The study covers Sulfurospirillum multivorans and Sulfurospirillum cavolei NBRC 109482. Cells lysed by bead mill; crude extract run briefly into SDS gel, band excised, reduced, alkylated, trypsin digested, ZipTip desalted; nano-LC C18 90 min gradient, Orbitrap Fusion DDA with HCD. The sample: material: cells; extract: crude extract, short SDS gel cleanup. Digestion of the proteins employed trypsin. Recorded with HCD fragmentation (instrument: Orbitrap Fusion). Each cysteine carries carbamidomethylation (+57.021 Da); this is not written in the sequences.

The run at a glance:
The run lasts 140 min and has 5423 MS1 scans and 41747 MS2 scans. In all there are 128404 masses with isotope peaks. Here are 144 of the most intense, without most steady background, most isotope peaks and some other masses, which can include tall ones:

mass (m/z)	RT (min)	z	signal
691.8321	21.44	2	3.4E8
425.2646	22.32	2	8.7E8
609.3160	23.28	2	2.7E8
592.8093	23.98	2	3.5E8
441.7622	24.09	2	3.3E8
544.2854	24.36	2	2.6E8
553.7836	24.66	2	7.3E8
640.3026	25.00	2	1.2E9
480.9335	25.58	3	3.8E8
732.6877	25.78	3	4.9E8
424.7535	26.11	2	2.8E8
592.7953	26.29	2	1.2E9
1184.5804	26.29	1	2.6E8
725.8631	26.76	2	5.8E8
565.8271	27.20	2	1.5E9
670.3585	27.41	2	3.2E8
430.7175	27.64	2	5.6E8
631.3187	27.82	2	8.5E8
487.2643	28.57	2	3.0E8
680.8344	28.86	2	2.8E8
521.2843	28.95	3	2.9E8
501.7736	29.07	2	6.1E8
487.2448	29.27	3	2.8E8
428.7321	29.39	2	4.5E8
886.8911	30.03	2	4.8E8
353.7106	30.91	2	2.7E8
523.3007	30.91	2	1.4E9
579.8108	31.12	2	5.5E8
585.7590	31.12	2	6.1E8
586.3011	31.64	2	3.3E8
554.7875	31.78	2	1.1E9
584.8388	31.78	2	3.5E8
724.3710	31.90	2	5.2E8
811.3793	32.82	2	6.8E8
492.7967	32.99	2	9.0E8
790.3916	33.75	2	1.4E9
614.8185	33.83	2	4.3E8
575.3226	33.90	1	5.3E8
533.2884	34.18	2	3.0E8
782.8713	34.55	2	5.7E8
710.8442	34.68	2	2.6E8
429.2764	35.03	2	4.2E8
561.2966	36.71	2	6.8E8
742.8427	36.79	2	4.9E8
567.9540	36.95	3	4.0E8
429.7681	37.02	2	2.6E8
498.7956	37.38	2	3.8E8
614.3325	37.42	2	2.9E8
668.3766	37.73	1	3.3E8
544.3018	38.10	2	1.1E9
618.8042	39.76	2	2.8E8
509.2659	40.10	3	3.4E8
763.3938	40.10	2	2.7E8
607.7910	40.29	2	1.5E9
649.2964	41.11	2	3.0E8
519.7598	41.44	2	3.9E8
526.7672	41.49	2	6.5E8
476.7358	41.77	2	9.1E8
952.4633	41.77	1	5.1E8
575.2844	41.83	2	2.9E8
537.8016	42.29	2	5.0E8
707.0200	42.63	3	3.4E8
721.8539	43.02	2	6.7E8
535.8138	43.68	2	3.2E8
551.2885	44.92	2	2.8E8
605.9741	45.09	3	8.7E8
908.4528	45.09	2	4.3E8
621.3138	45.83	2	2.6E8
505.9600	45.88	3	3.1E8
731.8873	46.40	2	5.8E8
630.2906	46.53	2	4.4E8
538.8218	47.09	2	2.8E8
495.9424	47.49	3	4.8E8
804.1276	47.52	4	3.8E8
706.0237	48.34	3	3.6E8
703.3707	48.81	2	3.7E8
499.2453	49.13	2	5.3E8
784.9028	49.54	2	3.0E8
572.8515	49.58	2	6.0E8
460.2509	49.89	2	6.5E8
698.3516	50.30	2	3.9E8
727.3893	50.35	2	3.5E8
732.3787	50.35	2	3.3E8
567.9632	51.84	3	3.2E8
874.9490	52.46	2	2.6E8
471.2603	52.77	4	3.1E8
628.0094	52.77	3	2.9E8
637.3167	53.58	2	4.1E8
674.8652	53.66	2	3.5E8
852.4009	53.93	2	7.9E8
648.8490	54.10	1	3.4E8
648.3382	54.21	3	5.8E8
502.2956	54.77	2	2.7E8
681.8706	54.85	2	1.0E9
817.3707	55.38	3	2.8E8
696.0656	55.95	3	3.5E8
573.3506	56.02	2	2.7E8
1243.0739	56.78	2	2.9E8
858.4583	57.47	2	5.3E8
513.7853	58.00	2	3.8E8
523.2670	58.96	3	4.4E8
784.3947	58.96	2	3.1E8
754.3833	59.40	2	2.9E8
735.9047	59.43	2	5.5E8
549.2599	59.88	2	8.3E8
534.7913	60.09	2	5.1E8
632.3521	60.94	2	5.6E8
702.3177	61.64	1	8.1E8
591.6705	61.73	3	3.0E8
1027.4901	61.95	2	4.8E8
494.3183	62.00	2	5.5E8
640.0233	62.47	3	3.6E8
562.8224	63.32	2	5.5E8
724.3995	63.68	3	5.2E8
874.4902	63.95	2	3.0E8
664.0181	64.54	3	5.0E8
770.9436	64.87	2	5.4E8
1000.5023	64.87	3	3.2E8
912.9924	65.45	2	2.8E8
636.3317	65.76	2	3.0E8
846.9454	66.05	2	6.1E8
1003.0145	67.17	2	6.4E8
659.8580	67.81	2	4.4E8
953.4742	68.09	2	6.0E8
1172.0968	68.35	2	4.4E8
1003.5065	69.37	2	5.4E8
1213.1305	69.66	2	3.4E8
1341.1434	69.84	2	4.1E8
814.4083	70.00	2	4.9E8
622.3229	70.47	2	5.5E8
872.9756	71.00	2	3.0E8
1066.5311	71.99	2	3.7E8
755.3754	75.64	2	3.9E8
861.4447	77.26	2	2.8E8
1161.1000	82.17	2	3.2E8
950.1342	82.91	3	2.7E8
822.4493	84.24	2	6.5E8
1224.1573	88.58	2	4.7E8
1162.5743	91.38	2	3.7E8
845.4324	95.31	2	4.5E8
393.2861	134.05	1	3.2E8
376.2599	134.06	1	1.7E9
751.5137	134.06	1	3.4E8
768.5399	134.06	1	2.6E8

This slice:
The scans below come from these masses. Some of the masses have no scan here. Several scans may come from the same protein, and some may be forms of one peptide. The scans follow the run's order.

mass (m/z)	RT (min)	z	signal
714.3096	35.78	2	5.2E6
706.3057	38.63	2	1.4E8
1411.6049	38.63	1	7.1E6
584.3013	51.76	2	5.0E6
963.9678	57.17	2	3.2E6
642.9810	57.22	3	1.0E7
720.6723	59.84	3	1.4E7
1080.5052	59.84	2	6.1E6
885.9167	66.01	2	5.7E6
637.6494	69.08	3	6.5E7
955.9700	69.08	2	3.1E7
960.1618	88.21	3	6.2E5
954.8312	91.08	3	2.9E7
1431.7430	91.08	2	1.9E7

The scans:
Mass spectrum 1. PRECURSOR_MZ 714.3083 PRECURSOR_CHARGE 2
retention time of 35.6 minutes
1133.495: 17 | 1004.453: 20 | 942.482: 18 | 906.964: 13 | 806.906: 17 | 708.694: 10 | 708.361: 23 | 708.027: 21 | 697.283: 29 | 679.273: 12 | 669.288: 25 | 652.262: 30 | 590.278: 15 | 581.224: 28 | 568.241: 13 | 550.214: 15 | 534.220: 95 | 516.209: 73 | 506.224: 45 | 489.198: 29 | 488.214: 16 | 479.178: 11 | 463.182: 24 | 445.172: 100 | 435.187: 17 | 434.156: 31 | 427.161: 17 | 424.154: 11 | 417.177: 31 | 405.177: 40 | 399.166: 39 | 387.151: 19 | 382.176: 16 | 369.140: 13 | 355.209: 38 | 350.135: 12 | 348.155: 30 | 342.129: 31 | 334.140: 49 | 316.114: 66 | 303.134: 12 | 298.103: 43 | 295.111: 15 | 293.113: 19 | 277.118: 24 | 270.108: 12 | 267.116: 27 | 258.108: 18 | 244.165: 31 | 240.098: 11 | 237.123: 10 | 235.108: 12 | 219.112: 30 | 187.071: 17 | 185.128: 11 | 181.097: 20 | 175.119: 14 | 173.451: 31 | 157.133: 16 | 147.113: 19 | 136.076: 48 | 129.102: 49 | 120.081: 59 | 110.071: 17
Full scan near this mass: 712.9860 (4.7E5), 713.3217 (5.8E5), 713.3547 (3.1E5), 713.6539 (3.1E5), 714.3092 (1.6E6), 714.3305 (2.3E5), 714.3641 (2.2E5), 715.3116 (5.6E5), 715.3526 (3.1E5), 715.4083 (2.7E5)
Candidate: M[+15.9949]FEGDEIAQDEK - probable, 90%
Peaks accounted for:
* 147.113 = y1
* 590.278 = y5
* 1004.453 = y9
* 1133.495 = y10
* 295.111 = b2
* 424.154 = b3
* 129.102 = y1-H2O
* 417.177 = b4-CH4SO
* 267.116 = a2
* 120.081 = imm F

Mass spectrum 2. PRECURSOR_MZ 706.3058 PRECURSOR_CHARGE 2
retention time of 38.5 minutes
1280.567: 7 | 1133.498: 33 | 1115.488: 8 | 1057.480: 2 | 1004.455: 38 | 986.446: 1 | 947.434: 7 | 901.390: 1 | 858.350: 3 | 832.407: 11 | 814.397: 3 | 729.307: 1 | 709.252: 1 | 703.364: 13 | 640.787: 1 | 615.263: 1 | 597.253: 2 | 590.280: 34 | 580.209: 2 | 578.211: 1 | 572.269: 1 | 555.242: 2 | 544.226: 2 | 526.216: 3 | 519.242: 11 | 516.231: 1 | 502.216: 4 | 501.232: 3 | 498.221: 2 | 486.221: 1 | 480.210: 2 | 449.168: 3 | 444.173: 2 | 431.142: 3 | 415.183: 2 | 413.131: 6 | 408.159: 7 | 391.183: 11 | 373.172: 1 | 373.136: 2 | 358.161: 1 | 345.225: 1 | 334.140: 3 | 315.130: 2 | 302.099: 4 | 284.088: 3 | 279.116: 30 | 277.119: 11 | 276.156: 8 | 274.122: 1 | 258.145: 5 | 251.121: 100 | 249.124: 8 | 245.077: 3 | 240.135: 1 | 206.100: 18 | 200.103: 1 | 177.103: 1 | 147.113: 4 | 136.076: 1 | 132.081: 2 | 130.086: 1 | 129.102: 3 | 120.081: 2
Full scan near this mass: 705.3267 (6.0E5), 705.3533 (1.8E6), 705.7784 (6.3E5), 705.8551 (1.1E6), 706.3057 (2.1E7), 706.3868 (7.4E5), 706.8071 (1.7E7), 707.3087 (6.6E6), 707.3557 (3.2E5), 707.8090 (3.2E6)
Against scan 1, this peptide measures about 16.01 Da lighter. Shared peaks include that scan's y1, y5, y9 and y10. Moved by the same mass: that scan's b3 to 408.159.
Candidate: MFEGDEIAQDEK - confident, 99%
Peaks accounted for:
* 147.113 = y1
* 276.156 = y2
* 391.183 = y3
* 519.242 = y4
* 590.280 = y5
* 703.364 = y6
* 832.407 = y7
* 947.434 = y8
* 1004.455 = y9
* 1133.498 = y10
* 1280.567 = y11
* 640.787 = y11 2+
* 279.116 = b2
* 408.159 = b3
* 580.209 = b5
* 709.252 = b6
* 129.102 = y1-H2O
* 130.086 = y1-NH3
* 258.145 = y2-H2O
* 373.172 = y3-H2O
* 501.232 = y4-H2O
* 502.216 = y4-NH3
* 572.269 = y5-H2O
* 814.397 = y7-H2O
* 986.446 = y9-H2O
* 1115.488 = y10-H2O
* 251.121 = a2
* 200.103 = internal-AQ
* 245.077 = internal-DE
* 249.124 = internal-FE-CO
* 277.119 = internal-FE
* 284.088 = internal-EGD-H2O
* 302.099 = internal-EGD
* 315.130 = internal-AQD
* 334.140 = internal-FEG
* 358.161 = internal-DEI
* 373.136 = internal-QDE
* 415.183 = internal-GDEI
* 431.142 = internal-EGDE
* 444.173 = internal-AQDE
* 449.168 = internal-FEGD
* 120.081 = imm F

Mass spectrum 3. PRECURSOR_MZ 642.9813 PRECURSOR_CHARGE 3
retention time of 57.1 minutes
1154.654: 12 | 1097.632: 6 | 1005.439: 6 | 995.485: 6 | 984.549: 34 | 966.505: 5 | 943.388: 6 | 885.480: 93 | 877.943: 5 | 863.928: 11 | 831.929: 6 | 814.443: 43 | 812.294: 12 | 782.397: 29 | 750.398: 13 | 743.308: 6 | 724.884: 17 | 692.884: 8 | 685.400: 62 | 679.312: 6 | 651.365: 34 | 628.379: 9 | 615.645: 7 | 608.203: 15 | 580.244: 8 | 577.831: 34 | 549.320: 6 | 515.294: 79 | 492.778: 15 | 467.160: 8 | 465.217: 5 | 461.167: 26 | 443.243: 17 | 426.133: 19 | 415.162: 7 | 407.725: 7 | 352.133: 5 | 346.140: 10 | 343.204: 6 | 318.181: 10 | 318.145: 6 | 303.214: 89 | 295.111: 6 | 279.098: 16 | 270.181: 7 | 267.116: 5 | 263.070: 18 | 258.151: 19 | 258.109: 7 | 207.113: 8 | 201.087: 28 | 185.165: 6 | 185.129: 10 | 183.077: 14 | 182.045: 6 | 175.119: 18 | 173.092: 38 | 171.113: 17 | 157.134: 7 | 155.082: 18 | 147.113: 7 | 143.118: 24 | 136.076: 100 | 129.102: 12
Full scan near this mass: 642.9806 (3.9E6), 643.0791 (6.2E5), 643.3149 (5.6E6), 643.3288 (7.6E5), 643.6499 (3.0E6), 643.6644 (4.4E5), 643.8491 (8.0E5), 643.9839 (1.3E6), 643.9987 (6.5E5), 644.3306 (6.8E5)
Candidate: EAYDM[+15.9949]FGLVAEGLPDKR - confident, 99%
Peaks accounted for:
* 175.119 = y1
* 303.214 = y2
* 515.294 = y4
* 258.151 = y4 2+
* 628.379 = y5
* 685.400 = y6
* 343.204 = y6 2+
* 814.443 = y7
* 407.725 = y7 2+
* 885.480 = y8
* 443.243 = y8 2+
* 984.549 = y9
* 492.778 = y9 2+
* 1097.632 = y10
* 549.320 = y10 2+
* 1154.654 = y11
* 577.831 = y11 2+
* 651.365 = y12 2+
* 724.884 = y13 2+
* 782.397 = y14 2+
* 863.928 = y15 2+
* 201.087 = b2
* 943.388 = b8
* 692.884 = y13-CH4SO 2+
* 750.398 = y14-CH4SO 2+
* 831.929 = y15-CH4SO 2+
* 183.077 = b2-H2O
* 346.140 = b3-H2O
* 461.167 = b4-H2O
* 608.203 = b5-H2O
* 812.294 = b7-H2O
* 173.092 = a2
* 143.118 = internal-GL-CO
* 171.113 = internal-GL
* 258.109 = internal-AEG
* 263.070 = internal-DM[+15.9949]
* 267.116 = internal-M[+15.9949]F-CO
* 270.181 = internal-GLV
* 279.098 = internal-YD
* 295.111 = internal-M[+15.9949]F
* 318.181 = internal-FGL
* 352.133 = internal-M[+15.9949]FG
* 426.133 = internal-YDM[+15.9949]
* 465.217 = internal-M[+15.9949]FGL
* 467.160 = internal-DM[+15.9949]FG
* 136.076 = imm Y

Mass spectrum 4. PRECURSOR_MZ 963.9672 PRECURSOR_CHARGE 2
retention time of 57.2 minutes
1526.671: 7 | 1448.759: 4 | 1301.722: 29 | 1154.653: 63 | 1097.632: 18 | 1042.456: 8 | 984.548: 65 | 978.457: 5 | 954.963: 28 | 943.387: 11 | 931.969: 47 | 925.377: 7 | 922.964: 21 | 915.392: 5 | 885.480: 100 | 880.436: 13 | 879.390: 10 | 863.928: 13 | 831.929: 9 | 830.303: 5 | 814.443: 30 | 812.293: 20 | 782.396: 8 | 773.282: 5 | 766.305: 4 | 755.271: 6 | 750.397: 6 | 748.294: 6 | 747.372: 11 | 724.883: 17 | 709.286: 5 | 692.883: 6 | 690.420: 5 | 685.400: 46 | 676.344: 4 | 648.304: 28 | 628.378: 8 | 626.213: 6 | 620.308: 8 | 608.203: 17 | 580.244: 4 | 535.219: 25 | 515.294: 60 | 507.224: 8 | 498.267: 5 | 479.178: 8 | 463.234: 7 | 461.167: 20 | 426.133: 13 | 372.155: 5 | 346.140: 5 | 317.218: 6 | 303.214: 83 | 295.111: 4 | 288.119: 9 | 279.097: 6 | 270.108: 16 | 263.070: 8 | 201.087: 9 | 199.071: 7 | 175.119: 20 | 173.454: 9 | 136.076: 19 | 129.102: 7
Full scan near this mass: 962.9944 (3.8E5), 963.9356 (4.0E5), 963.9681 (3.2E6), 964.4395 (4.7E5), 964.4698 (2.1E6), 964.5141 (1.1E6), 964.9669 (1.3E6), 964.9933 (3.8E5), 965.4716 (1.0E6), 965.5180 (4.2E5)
The same neutral mass as scan 3, in a different charge state and at about the same time. The peaks in common include that scan's y7, y8, y9, y10, y11, y13 2+, y14 2+ and y15 2+.
Candidate: EAYDM[+15.9949]FGLVAEGLPDKR - confident, 99%
Peaks accounted for:
* 175.119 = y1
* 303.214 = y2
* 515.294 = y4
* 628.378 = y5
* 685.400 = y6
* 814.443 = y7
* 885.480 = y8
* 984.548 = y9
* 1097.632 = y10
* 1154.653 = y11
* 1301.722 = y12
* 1448.759 = y13
* 724.883 = y13 2+
* 782.396 = y14 2+
* 863.928 = y15 2+
* 201.087 = b2
* 479.178 = b4
* 626.213 = b5
* 773.282 = b6
* 830.303 = b7
* 943.387 = b8
* 1042.456 = b9
* 498.267 = y4-NH3
* 692.883 = y13-CH4SO 2+
* 750.397 = y14-CH4SO 2+
* 831.929 = y15-CH4SO 2+
* 346.140 = b3-H2O
* 461.167 = b4-H2O
* 608.203 = b5-H2O
* 709.286 = b6-CH4SO
* 755.271 = b6-H2O
* 766.305 = b7-CH4SO
* 812.293 = b7-H2O
* 879.390 = b8-CH4SO
* 925.377 = b8-H2O
* 978.457 = b9-CH4SO
* 915.392 = a8
* 931.969 = p-CH4SO 2+
* 954.963 = p-H2O 2+
* 263.070 = internal-DM[+15.9949]
* 279.097 = internal-YD
* 295.111 = internal-M[+15.9949]F
* 426.133 = internal-YDM[+15.9949]
* 136.076 = imm Y

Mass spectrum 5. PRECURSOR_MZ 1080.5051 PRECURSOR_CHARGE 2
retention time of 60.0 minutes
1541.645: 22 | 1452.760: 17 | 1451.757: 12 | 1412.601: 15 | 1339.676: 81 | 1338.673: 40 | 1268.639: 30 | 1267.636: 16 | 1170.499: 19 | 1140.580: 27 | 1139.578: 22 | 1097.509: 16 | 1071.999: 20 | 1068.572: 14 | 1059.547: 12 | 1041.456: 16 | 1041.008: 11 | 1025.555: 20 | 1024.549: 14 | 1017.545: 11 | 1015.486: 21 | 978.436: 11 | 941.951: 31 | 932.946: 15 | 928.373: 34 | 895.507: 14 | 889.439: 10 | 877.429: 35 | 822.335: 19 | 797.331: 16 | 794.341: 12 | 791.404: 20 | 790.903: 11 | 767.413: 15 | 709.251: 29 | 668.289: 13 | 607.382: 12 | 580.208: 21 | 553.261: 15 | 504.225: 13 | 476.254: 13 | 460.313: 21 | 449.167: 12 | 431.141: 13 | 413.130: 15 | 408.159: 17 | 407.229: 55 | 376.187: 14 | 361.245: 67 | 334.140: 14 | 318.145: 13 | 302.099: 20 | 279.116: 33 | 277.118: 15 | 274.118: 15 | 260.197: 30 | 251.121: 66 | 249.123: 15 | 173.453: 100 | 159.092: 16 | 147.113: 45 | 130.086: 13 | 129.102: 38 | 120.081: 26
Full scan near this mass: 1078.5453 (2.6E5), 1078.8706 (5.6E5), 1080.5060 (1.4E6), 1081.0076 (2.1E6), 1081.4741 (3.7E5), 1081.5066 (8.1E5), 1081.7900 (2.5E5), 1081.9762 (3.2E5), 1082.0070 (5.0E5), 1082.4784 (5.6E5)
Compared with scan 2, this peptide measures about 748.40 Da heavier. The peaks in common include scan 2's b2, b3, b5, b6 and y1. Shifted by that mass: scan 2's y2 to 1024.549 (y8 here), y3 to 1139.578 (y9 here), y4 to 1267.636 (y10 here), y5 to 1338.673 (y11 here), y6 to 1451.757 (y12 here).
Candidate: MFEGDEIAQDEKCFVTIK - confident, 99%
Peaks accounted for:
* 147.113 = y1
* 260.197 = y2
* 361.245 = y3
* 460.313 = y4
* 607.382 = y5
* 767.413 = y6
* 895.507 = y7
* 1024.549 = y8
* 1139.578 = y9
* 1267.636 = y10
* 1338.673 = y11
* 1451.757 = y12
* 790.903 = y13 2+
* 279.116 = b2
* 408.159 = b3
* 580.208 = b5
* 709.251 = b6
* 822.335 = b7
* 129.102 = y1-H2O
* 130.086 = y1-NH3
* 251.121 = a2
* 794.341 = a7
* 1071.999 = p-NH3 2+
* 302.099 = internal-EGD
* 334.140 = internal-FEG
* 431.141 = internal-EGDE
* 449.167 = internal-FEGD
* 120.081 = imm F
* 791.404 = y13 2+ 13C
* 1140.580 = y9 13C
* 1452.760 = y12 13C
Another precursor seems to contribute: FTSWVENQEIMEDNYEK/2 at m/z 1081.48, with b2 249.123, y4 553.261, y5 668.289, y6 797.331, y7 928.373, y8 1041.456, y9 1170.499, y11 1412.601, y12 1541.645

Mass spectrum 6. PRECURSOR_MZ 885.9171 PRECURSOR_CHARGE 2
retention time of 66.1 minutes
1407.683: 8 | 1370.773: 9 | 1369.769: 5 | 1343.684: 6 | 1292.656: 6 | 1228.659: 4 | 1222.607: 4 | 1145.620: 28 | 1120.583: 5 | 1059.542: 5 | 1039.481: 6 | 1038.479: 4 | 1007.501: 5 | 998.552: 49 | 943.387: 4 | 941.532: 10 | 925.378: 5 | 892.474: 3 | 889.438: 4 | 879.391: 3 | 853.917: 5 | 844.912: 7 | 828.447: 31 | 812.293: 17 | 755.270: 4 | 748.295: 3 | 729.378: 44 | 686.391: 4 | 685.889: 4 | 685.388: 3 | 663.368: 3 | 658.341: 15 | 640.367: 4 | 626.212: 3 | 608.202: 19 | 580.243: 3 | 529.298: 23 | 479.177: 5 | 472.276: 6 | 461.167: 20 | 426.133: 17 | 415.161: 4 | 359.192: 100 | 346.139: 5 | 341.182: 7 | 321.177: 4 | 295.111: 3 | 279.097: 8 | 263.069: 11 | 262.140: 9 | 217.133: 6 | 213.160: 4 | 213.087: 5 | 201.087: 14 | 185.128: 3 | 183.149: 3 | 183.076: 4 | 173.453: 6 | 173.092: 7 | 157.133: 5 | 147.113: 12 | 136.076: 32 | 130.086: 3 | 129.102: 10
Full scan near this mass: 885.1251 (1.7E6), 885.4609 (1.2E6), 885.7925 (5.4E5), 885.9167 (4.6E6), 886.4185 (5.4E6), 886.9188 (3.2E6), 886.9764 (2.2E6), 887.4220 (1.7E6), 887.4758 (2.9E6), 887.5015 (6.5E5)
Relative to scan 4, this peptide measures about 156.10 Da lighter. Shared peaks include scan 4's b2, b4, b5 and b8. Shifted by that mass: that scan's y2 to 147.113 (y1 here), y4 to 359.192 (y3 here), y5 to 472.276 (y4 here), y6 to 529.298 (y5 here), y7 to 658.341 (y6 here).
Candidate: EAYDM[+15.9949]FGLVAEGLPDK - confident, 99%
Peaks accounted for:
* 147.113 = y1
* 262.140 = y2
* 359.192 = y3
* 472.276 = y4
* 529.298 = y5
* 658.341 = y6
* 729.378 = y7
* 828.447 = y8
* 941.532 = y9
* 998.552 = y10
* 1145.620 = y11
* 1292.656 = y12
* 1407.683 = y13
* 201.087 = b2
* 479.177 = b4
* 626.212 = b5
* 943.387 = b8
* 129.102 = y1-H2O
* 130.086 = y1-NH3
* 341.182 = y3-H2O
* 1228.659 = y12-CH4SO
* 1343.684 = y13-CH4SO
* 183.076 = b2-H2O
* 346.139 = b3-H2O
* 461.167 = b4-H2O
* 608.202 = b5-H2O
* 755.270 = b6-H2O
* 812.293 = b7-H2O
* 879.391 = b8-CH4SO
* 925.378 = b8-H2O
* 173.092 = a2
* 853.917 = p-CH4SO 2+
* 213.087 = internal-PD
* 213.160 = internal-LV
* 263.069 = internal-DM[+15.9949]
* 279.097 = internal-YD
* 295.111 = internal-M[+15.9949]F
* 426.133 = internal-YDM[+15.9949]
* 136.076 = imm Y

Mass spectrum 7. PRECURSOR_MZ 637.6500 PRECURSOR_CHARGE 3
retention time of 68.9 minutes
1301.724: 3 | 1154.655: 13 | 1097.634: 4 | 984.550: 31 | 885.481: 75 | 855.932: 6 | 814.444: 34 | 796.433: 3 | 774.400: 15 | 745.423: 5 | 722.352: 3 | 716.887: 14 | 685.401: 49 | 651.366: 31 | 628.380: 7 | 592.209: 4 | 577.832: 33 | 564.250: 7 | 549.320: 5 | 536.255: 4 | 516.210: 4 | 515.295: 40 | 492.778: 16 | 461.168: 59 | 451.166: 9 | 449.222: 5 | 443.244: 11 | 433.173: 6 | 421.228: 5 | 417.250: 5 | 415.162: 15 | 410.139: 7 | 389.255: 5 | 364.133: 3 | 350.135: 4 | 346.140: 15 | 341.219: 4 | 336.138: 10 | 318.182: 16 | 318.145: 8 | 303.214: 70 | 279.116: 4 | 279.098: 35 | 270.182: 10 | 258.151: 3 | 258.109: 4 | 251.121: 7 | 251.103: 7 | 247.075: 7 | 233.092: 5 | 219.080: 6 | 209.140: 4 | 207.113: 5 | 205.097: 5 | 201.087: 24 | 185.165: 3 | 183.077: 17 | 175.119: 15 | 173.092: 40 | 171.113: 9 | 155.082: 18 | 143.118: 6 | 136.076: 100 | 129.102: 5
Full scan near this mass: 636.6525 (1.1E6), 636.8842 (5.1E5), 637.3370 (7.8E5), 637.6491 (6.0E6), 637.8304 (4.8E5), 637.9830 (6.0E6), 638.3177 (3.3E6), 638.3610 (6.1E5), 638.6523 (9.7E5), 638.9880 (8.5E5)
Relative to scan 4, this peptide measures about 15.99 Da lighter. Recurring here: that scan's y5, y6, y7, y8, y9, y10, y11 and y12. Moved by the same mass, divided by the ion's charge: that scan's y13 2+ to 716.887, y14 2+ to 774.400, y15 2+ to 855.932.
Candidate: EAYDMFGLVAEGLPDKR - confident, 99%
Peaks accounted for:
* 175.119 = y1
* 303.214 = y2
* 515.295 = y4
* 258.151 = y4 2+
* 628.380 = y5
* 685.401 = y6
* 814.444 = y7
* 885.481 = y8
* 443.244 = y8 2+
* 984.550 = y9
* 492.778 = y9 2+
* 1097.634 = y10
* 549.320 = y10 2+
* 1154.655 = y11
* 577.832 = y11 2+
* 1301.724 = y12
* 651.366 = y12 2+
* 716.887 = y13 2+
* 774.400 = y14 2+
* 855.932 = y15 2+
* 201.087 = b2
* 796.433 = y7-H2O
* 183.077 = b2-H2O
* 346.140 = b3-H2O
* 461.168 = b4-H2O
* 592.209 = b5-H2O
* 173.092 = a2
* 143.118 = internal-GL-CO
* 171.113 = internal-GL
* 205.097 = internal-FG
* 219.080 = internal-DM-CO
* 247.075 = internal-DM
* 251.103 = internal-YD-CO
* 251.121 = internal-MF-CO
* 258.109 = internal-AEG
* 270.182 = internal-GLV
* 279.098 = internal-YD
* 279.116 = internal-MF
* 318.182 = internal-FGL
* 336.138 = internal-MFG
* 341.219 = internal-GLVA
* 350.135 = internal-AYD
* 410.139 = internal-YDM
* 417.250 = internal-FGLV
* 449.222 = internal-MFGL
* 451.166 = internal-DMFG
* 136.076 = imm Y

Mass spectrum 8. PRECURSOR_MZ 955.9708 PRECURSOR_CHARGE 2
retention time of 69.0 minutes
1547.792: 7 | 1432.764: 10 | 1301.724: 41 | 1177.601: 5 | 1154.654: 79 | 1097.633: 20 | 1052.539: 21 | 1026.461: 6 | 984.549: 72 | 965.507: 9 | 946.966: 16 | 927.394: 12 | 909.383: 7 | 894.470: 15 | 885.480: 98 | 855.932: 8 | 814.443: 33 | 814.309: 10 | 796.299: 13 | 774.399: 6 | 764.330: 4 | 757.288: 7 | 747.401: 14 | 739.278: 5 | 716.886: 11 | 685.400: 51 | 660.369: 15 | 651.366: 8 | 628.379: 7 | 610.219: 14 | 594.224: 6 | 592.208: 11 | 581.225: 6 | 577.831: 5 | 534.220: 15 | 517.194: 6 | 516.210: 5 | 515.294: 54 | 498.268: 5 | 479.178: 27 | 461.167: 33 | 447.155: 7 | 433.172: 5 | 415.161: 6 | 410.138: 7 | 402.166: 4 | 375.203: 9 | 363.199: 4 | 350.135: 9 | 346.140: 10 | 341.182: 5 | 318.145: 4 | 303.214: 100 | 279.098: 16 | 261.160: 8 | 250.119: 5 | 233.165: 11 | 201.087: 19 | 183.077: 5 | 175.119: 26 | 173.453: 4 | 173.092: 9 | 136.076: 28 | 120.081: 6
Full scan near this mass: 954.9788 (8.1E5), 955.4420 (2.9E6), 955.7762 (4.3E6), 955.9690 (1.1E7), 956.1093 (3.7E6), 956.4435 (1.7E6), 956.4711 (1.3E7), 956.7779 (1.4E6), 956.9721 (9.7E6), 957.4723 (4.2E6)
Same neutral mass as scan 7, at another charge and at about the same time. The peaks in common include scan 7's y10, y11, y11 2+, y12, y12 2+, y13 2+, y14 2+ and y15 2+.
Candidate: EAYDMFGLVAEGLPDKR - confident, 99%
Peaks accounted for:
* 175.119 = y1
* 303.214 = y2
* 515.294 = y4
* 628.379 = y5
* 685.400 = y6
* 814.443 = y7
* 885.480 = y8
* 984.549 = y9
* 1097.633 = y10
* 1154.654 = y11
* 577.831 = y11 2+
* 1301.724 = y12
* 651.366 = y12 2+
* 1432.764 = y13
* 716.886 = y13 2+
* 1547.792 = y14
* 774.399 = y14 2+
* 855.932 = y15 2+
* 201.087 = b2
* 479.178 = b4
* 610.219 = b5
* 757.288 = b6
* 814.309 = b7
* 927.394 = b8
* 1026.461 = b9
* 498.268 = y4-NH3
* 183.077 = b2-H2O
* 346.140 = b3-H2O
* 461.167 = b4-H2O
* 592.208 = b5-H2O
* 739.278 = b6-H2O
* 796.299 = b7-H2O
* 909.383 = b8-H2O
* 173.092 = a2
* 946.966 = p-H2O 2+
* 279.098 = internal-YD
* 341.182 = internal-PDK
* 350.135 = internal-AYD
* 410.138 = internal-YDM
* 120.081 = imm F
* 136.076 = imm Y

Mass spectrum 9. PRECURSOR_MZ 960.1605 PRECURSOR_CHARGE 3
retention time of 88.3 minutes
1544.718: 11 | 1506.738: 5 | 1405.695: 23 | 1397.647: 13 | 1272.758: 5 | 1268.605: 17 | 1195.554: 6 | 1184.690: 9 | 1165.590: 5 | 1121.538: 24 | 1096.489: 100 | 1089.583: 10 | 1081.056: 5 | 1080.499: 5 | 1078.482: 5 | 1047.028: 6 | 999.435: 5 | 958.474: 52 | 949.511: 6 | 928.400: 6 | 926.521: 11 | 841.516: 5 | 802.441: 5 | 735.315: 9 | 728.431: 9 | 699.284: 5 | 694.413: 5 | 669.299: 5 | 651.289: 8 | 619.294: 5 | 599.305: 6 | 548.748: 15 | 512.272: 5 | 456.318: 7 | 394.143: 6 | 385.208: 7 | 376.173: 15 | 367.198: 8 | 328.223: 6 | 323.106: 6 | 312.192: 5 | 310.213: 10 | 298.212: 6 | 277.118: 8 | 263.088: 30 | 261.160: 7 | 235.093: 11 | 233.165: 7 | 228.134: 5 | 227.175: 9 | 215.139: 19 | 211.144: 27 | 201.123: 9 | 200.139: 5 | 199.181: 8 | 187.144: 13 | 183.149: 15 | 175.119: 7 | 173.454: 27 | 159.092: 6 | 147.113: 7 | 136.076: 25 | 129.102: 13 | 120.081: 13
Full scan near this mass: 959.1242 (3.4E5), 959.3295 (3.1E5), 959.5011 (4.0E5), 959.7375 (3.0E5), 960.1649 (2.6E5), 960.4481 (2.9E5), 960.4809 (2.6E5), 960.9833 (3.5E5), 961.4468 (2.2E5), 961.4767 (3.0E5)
Candidate: TLISPDSLVYPSVTPLVPACVW[+15.9949]YER - likely, 70% or other - unlikely, 30%
Peaks accounted for:
* 175.119 = y1
* 669.299 = y4
* 928.400 = y6
* 999.435 = y7
* 1096.489 = y8
* 548.748 = y8 2+
* 1195.554 = y9
* 1405.695 = y11
* 1506.738 = y12
* 215.139 = b2
* 328.223 = b3
* 926.521 = b9
* 1089.583 = b10
* 651.289 = y4-H2O
* 376.173 = y5-NH3 2+
* 1078.482 = y8-H2O
* 310.213 = b3-H2O
* 187.144 = a2
* 312.192 = internal-TPL
* 385.208 = internal-PSVT
* 512.272 = internal-PDSLV
* 136.076 = imm Y
* 159.092 = imm W

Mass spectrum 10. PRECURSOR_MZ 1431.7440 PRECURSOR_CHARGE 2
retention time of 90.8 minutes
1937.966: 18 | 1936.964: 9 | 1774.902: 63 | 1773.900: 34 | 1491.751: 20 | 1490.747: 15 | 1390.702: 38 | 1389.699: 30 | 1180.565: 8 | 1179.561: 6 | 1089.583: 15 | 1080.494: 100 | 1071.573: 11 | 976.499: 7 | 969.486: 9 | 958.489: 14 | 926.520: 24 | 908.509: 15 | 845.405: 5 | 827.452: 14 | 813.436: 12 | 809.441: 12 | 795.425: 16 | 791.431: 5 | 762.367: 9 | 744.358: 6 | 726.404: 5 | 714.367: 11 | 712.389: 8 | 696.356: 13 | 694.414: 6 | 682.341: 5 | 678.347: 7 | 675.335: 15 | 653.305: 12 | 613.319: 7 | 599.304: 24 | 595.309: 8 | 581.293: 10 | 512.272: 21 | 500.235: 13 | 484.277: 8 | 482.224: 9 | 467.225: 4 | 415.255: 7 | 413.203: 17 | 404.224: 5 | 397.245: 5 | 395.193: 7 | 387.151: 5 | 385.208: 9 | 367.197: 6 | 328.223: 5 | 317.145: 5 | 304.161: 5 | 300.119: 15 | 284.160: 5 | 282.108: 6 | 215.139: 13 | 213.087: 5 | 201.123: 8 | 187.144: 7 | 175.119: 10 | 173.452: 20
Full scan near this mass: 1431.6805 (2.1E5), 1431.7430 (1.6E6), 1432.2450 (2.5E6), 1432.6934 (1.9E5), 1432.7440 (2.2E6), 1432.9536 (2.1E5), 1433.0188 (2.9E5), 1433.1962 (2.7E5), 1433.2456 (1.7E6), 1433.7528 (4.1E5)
Candidate: TLISPDSLVYPSVTPLVPACVWYER - confident, 99%
Peaks accounted for:
* 175.119 = y1
* 304.161 = y2
* 467.225 = y3
* 653.305 = y4
* 1080.494 = y8
* 1179.561 = y9
* 1389.699 = y11
* 1490.747 = y12
* 1773.900 = y15
* 1936.964 = y16
* 215.139 = b2
* 328.223 = b3
* 415.255 = b4
* 714.367 = b7
* 827.452 = b8
* 926.520 = b9
* 1089.583 = b10
* 397.245 = b4-H2O
* 696.356 = b7-H2O
* 809.441 = b8-H2O
* 908.509 = b9-H2O
* 1071.573 = b10-H2O
* 187.144 = a2
* 201.123 = internal-IS
* 213.087 = internal-PD
* 282.108 = internal-SPD-H2O
* 284.160 = internal-PSV
* 300.119 = internal-SPD
* 385.208 = internal-PSVT
* 387.151 = internal-SPDS
* 413.203 = internal-ISPD
* 512.272 = internal-PDSLV
* 675.335 = internal-PDSLVY
* 1180.565 = y9 13C
* 1390.702 = y11 13C
* 1491.751 = y12 13C
* 1774.902 = y15 13C
* 1937.966 = y16 13C

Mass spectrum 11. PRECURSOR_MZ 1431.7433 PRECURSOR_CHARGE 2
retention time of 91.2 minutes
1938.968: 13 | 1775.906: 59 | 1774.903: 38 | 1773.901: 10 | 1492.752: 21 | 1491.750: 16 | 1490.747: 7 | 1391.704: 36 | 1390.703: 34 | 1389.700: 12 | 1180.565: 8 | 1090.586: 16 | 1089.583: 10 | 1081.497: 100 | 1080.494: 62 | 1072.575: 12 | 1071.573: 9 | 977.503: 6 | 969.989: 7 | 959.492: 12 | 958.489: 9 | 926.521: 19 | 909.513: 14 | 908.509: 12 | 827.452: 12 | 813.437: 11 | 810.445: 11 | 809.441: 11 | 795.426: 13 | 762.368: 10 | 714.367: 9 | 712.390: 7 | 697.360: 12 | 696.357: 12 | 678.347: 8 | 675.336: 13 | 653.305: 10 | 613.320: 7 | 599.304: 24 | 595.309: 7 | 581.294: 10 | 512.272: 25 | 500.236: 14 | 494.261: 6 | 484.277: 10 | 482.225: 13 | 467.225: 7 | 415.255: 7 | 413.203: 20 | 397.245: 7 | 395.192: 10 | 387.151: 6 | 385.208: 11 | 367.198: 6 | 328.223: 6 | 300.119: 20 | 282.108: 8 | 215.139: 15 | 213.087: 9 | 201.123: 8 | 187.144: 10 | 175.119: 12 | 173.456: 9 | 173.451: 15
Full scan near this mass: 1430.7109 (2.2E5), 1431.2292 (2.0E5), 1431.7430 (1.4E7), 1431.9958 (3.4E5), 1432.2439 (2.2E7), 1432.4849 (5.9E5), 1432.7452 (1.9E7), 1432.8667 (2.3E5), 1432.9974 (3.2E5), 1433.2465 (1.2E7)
The same precursor as scan 10 and at about the same time. The peaks in common include scan 10's b10, y1, y3, y4, y8, y11, y12 and y15.
Candidate: TLISPDSLVYPSVTPLVPACVWYER - confident, 99%
Peaks accounted for:
* 175.119 = y1
* 467.225 = y3
* 653.305 = y4
* 1080.494 = y8
* 1389.700 = y11
* 1490.747 = y12
* 1773.901 = y15
* 215.139 = b2
* 328.223 = b3
* 415.255 = b4
* 714.367 = b7
* 827.452 = b8
* 926.521 = b9
* 1089.583 = b10
* 397.245 = b4-H2O
* 696.357 = b7-H2O
* 809.441 = b8-H2O
* 908.509 = b9-H2O
* 1071.573 = b10-H2O
* 187.144 = a2
* 282.108 = internal-SPD-H2O
* 300.119 = internal-SPD
* 385.208 = internal-PSVT
* 387.151 = internal-SPDS
* 413.203 = internal-ISPD
* 512.272 = internal-PDSLV
* 675.336 = internal-PDSLVY
* 810.445 = b8-H2O 13C
* 909.513 = b9-H2O 13C

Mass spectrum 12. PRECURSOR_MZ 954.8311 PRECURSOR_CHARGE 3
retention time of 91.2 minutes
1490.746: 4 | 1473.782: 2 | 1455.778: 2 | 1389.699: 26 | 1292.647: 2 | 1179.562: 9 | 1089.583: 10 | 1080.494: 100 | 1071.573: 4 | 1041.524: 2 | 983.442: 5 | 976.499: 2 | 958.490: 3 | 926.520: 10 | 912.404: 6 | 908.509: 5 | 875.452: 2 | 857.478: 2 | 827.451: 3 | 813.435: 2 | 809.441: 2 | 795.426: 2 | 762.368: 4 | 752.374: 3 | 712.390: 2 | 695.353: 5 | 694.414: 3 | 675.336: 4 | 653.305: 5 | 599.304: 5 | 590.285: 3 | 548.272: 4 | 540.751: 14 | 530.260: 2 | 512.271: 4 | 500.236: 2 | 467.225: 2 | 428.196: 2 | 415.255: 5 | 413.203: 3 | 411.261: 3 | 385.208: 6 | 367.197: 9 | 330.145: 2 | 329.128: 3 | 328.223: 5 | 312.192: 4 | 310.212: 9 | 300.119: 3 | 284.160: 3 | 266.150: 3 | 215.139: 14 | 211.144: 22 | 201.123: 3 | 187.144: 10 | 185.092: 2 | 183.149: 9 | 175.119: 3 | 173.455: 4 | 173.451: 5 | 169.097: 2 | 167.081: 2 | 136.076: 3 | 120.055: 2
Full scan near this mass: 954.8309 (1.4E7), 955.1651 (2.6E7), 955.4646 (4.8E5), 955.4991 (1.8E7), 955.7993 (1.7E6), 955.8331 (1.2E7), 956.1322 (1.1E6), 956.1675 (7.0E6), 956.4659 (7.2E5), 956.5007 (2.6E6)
Same neutral mass as scan 11, in a different charge state and at about the same time. Shared peaks include that scan's b9, b10, y1, y3, y4, y8, y11 and y12.
Candidate: TLISPDSLVYPSVTPLVPACVWYER - confident, 99%
Peaks accounted for:
* 175.119 = y1
* 467.225 = y3
* 653.305 = y4
* 752.374 = y5
* 912.404 = y6
* 983.442 = y7
* 1080.494 = y8
* 540.751 = y8 2+
* 1179.562 = y9
* 590.285 = y9 2+
* 1292.647 = y10
* 1389.699 = y11
* 695.353 = y11 2+
* 1490.746 = y12
* 215.139 = b2
* 328.223 = b3
* 415.255 = b4
* 827.451 = b8
* 926.520 = b9
* 1089.583 = b10
* 1473.782 = b14
* 310.212 = b3-H2O
* 809.441 = b8-H2O
* 908.509 = b9-H2O
* 1071.573 = b10-H2O
* 1455.778 = b14-H2O
* 187.144 = a2
* 167.081 = internal-SP-H2O
* 169.097 = internal-PA
* 183.149 = internal-PL-CO
* 185.092 = internal-SP
* 201.123 = internal-IS
* 211.144 = internal-PL
* 266.150 = internal-PSV-H2O
* 284.160 = internal-PSV
* 300.119 = internal-SPD
* 312.192 = internal-TPL
* 329.128 = internal-PAC
* 385.208 = internal-PSVT
* 411.261 = internal-LISP
* 413.203 = internal-ISPD
* 428.196 = internal-VPAC
* 512.271 = internal-PDSLV
* 675.336 = internal-PDSLVY
* 136.076 = imm Y

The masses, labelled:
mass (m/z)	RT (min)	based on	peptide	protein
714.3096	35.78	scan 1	M[+15.9949]FEGDEIAQDEK	hyfG
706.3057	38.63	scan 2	MFEGDEIAQDEK	hyfG
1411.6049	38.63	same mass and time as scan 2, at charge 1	MFEGDEIAQDEK	hyfG
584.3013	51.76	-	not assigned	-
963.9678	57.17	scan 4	EAYDM[+15.9949]FGLVAEGLPDKR	hyfG
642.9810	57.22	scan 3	EAYDM[+15.9949]FGLVAEGLPDKR	hyfG
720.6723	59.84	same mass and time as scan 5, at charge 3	MFEGDEIAQDEKCFVTIK	hyfG
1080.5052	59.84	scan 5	MFEGDEIAQDEKCFVTIK	hyfG
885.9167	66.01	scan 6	EAYDM[+15.9949]FGLVAEGLPDK	hyfG
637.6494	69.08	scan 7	EAYDMFGLVAEGLPDKR	hyfG
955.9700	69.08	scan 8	EAYDMFGLVAEGLPDKR	hyfG
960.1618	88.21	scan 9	TLISPDSLVYPSVTPLVPACVW[+15.9949]YER (uncertain)	hyfG, if the peptide is right
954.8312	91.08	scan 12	TLISPDSLVYPSVTPLVPACVWYER	hyfG
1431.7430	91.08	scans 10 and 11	TLISPDSLVYPSVTPLVPACVWYER	hyfG

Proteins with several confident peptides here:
- Scans 1, 2, 3, 4, 5, 6, 7, 8, 10, 11 and 12: 5 peptides of Hydrogenase-4 component G, large subunit (hyfG, A0AA86ANG5). These scans cover residues 79-138 of its 579 residues. Scan 9 may belong here too.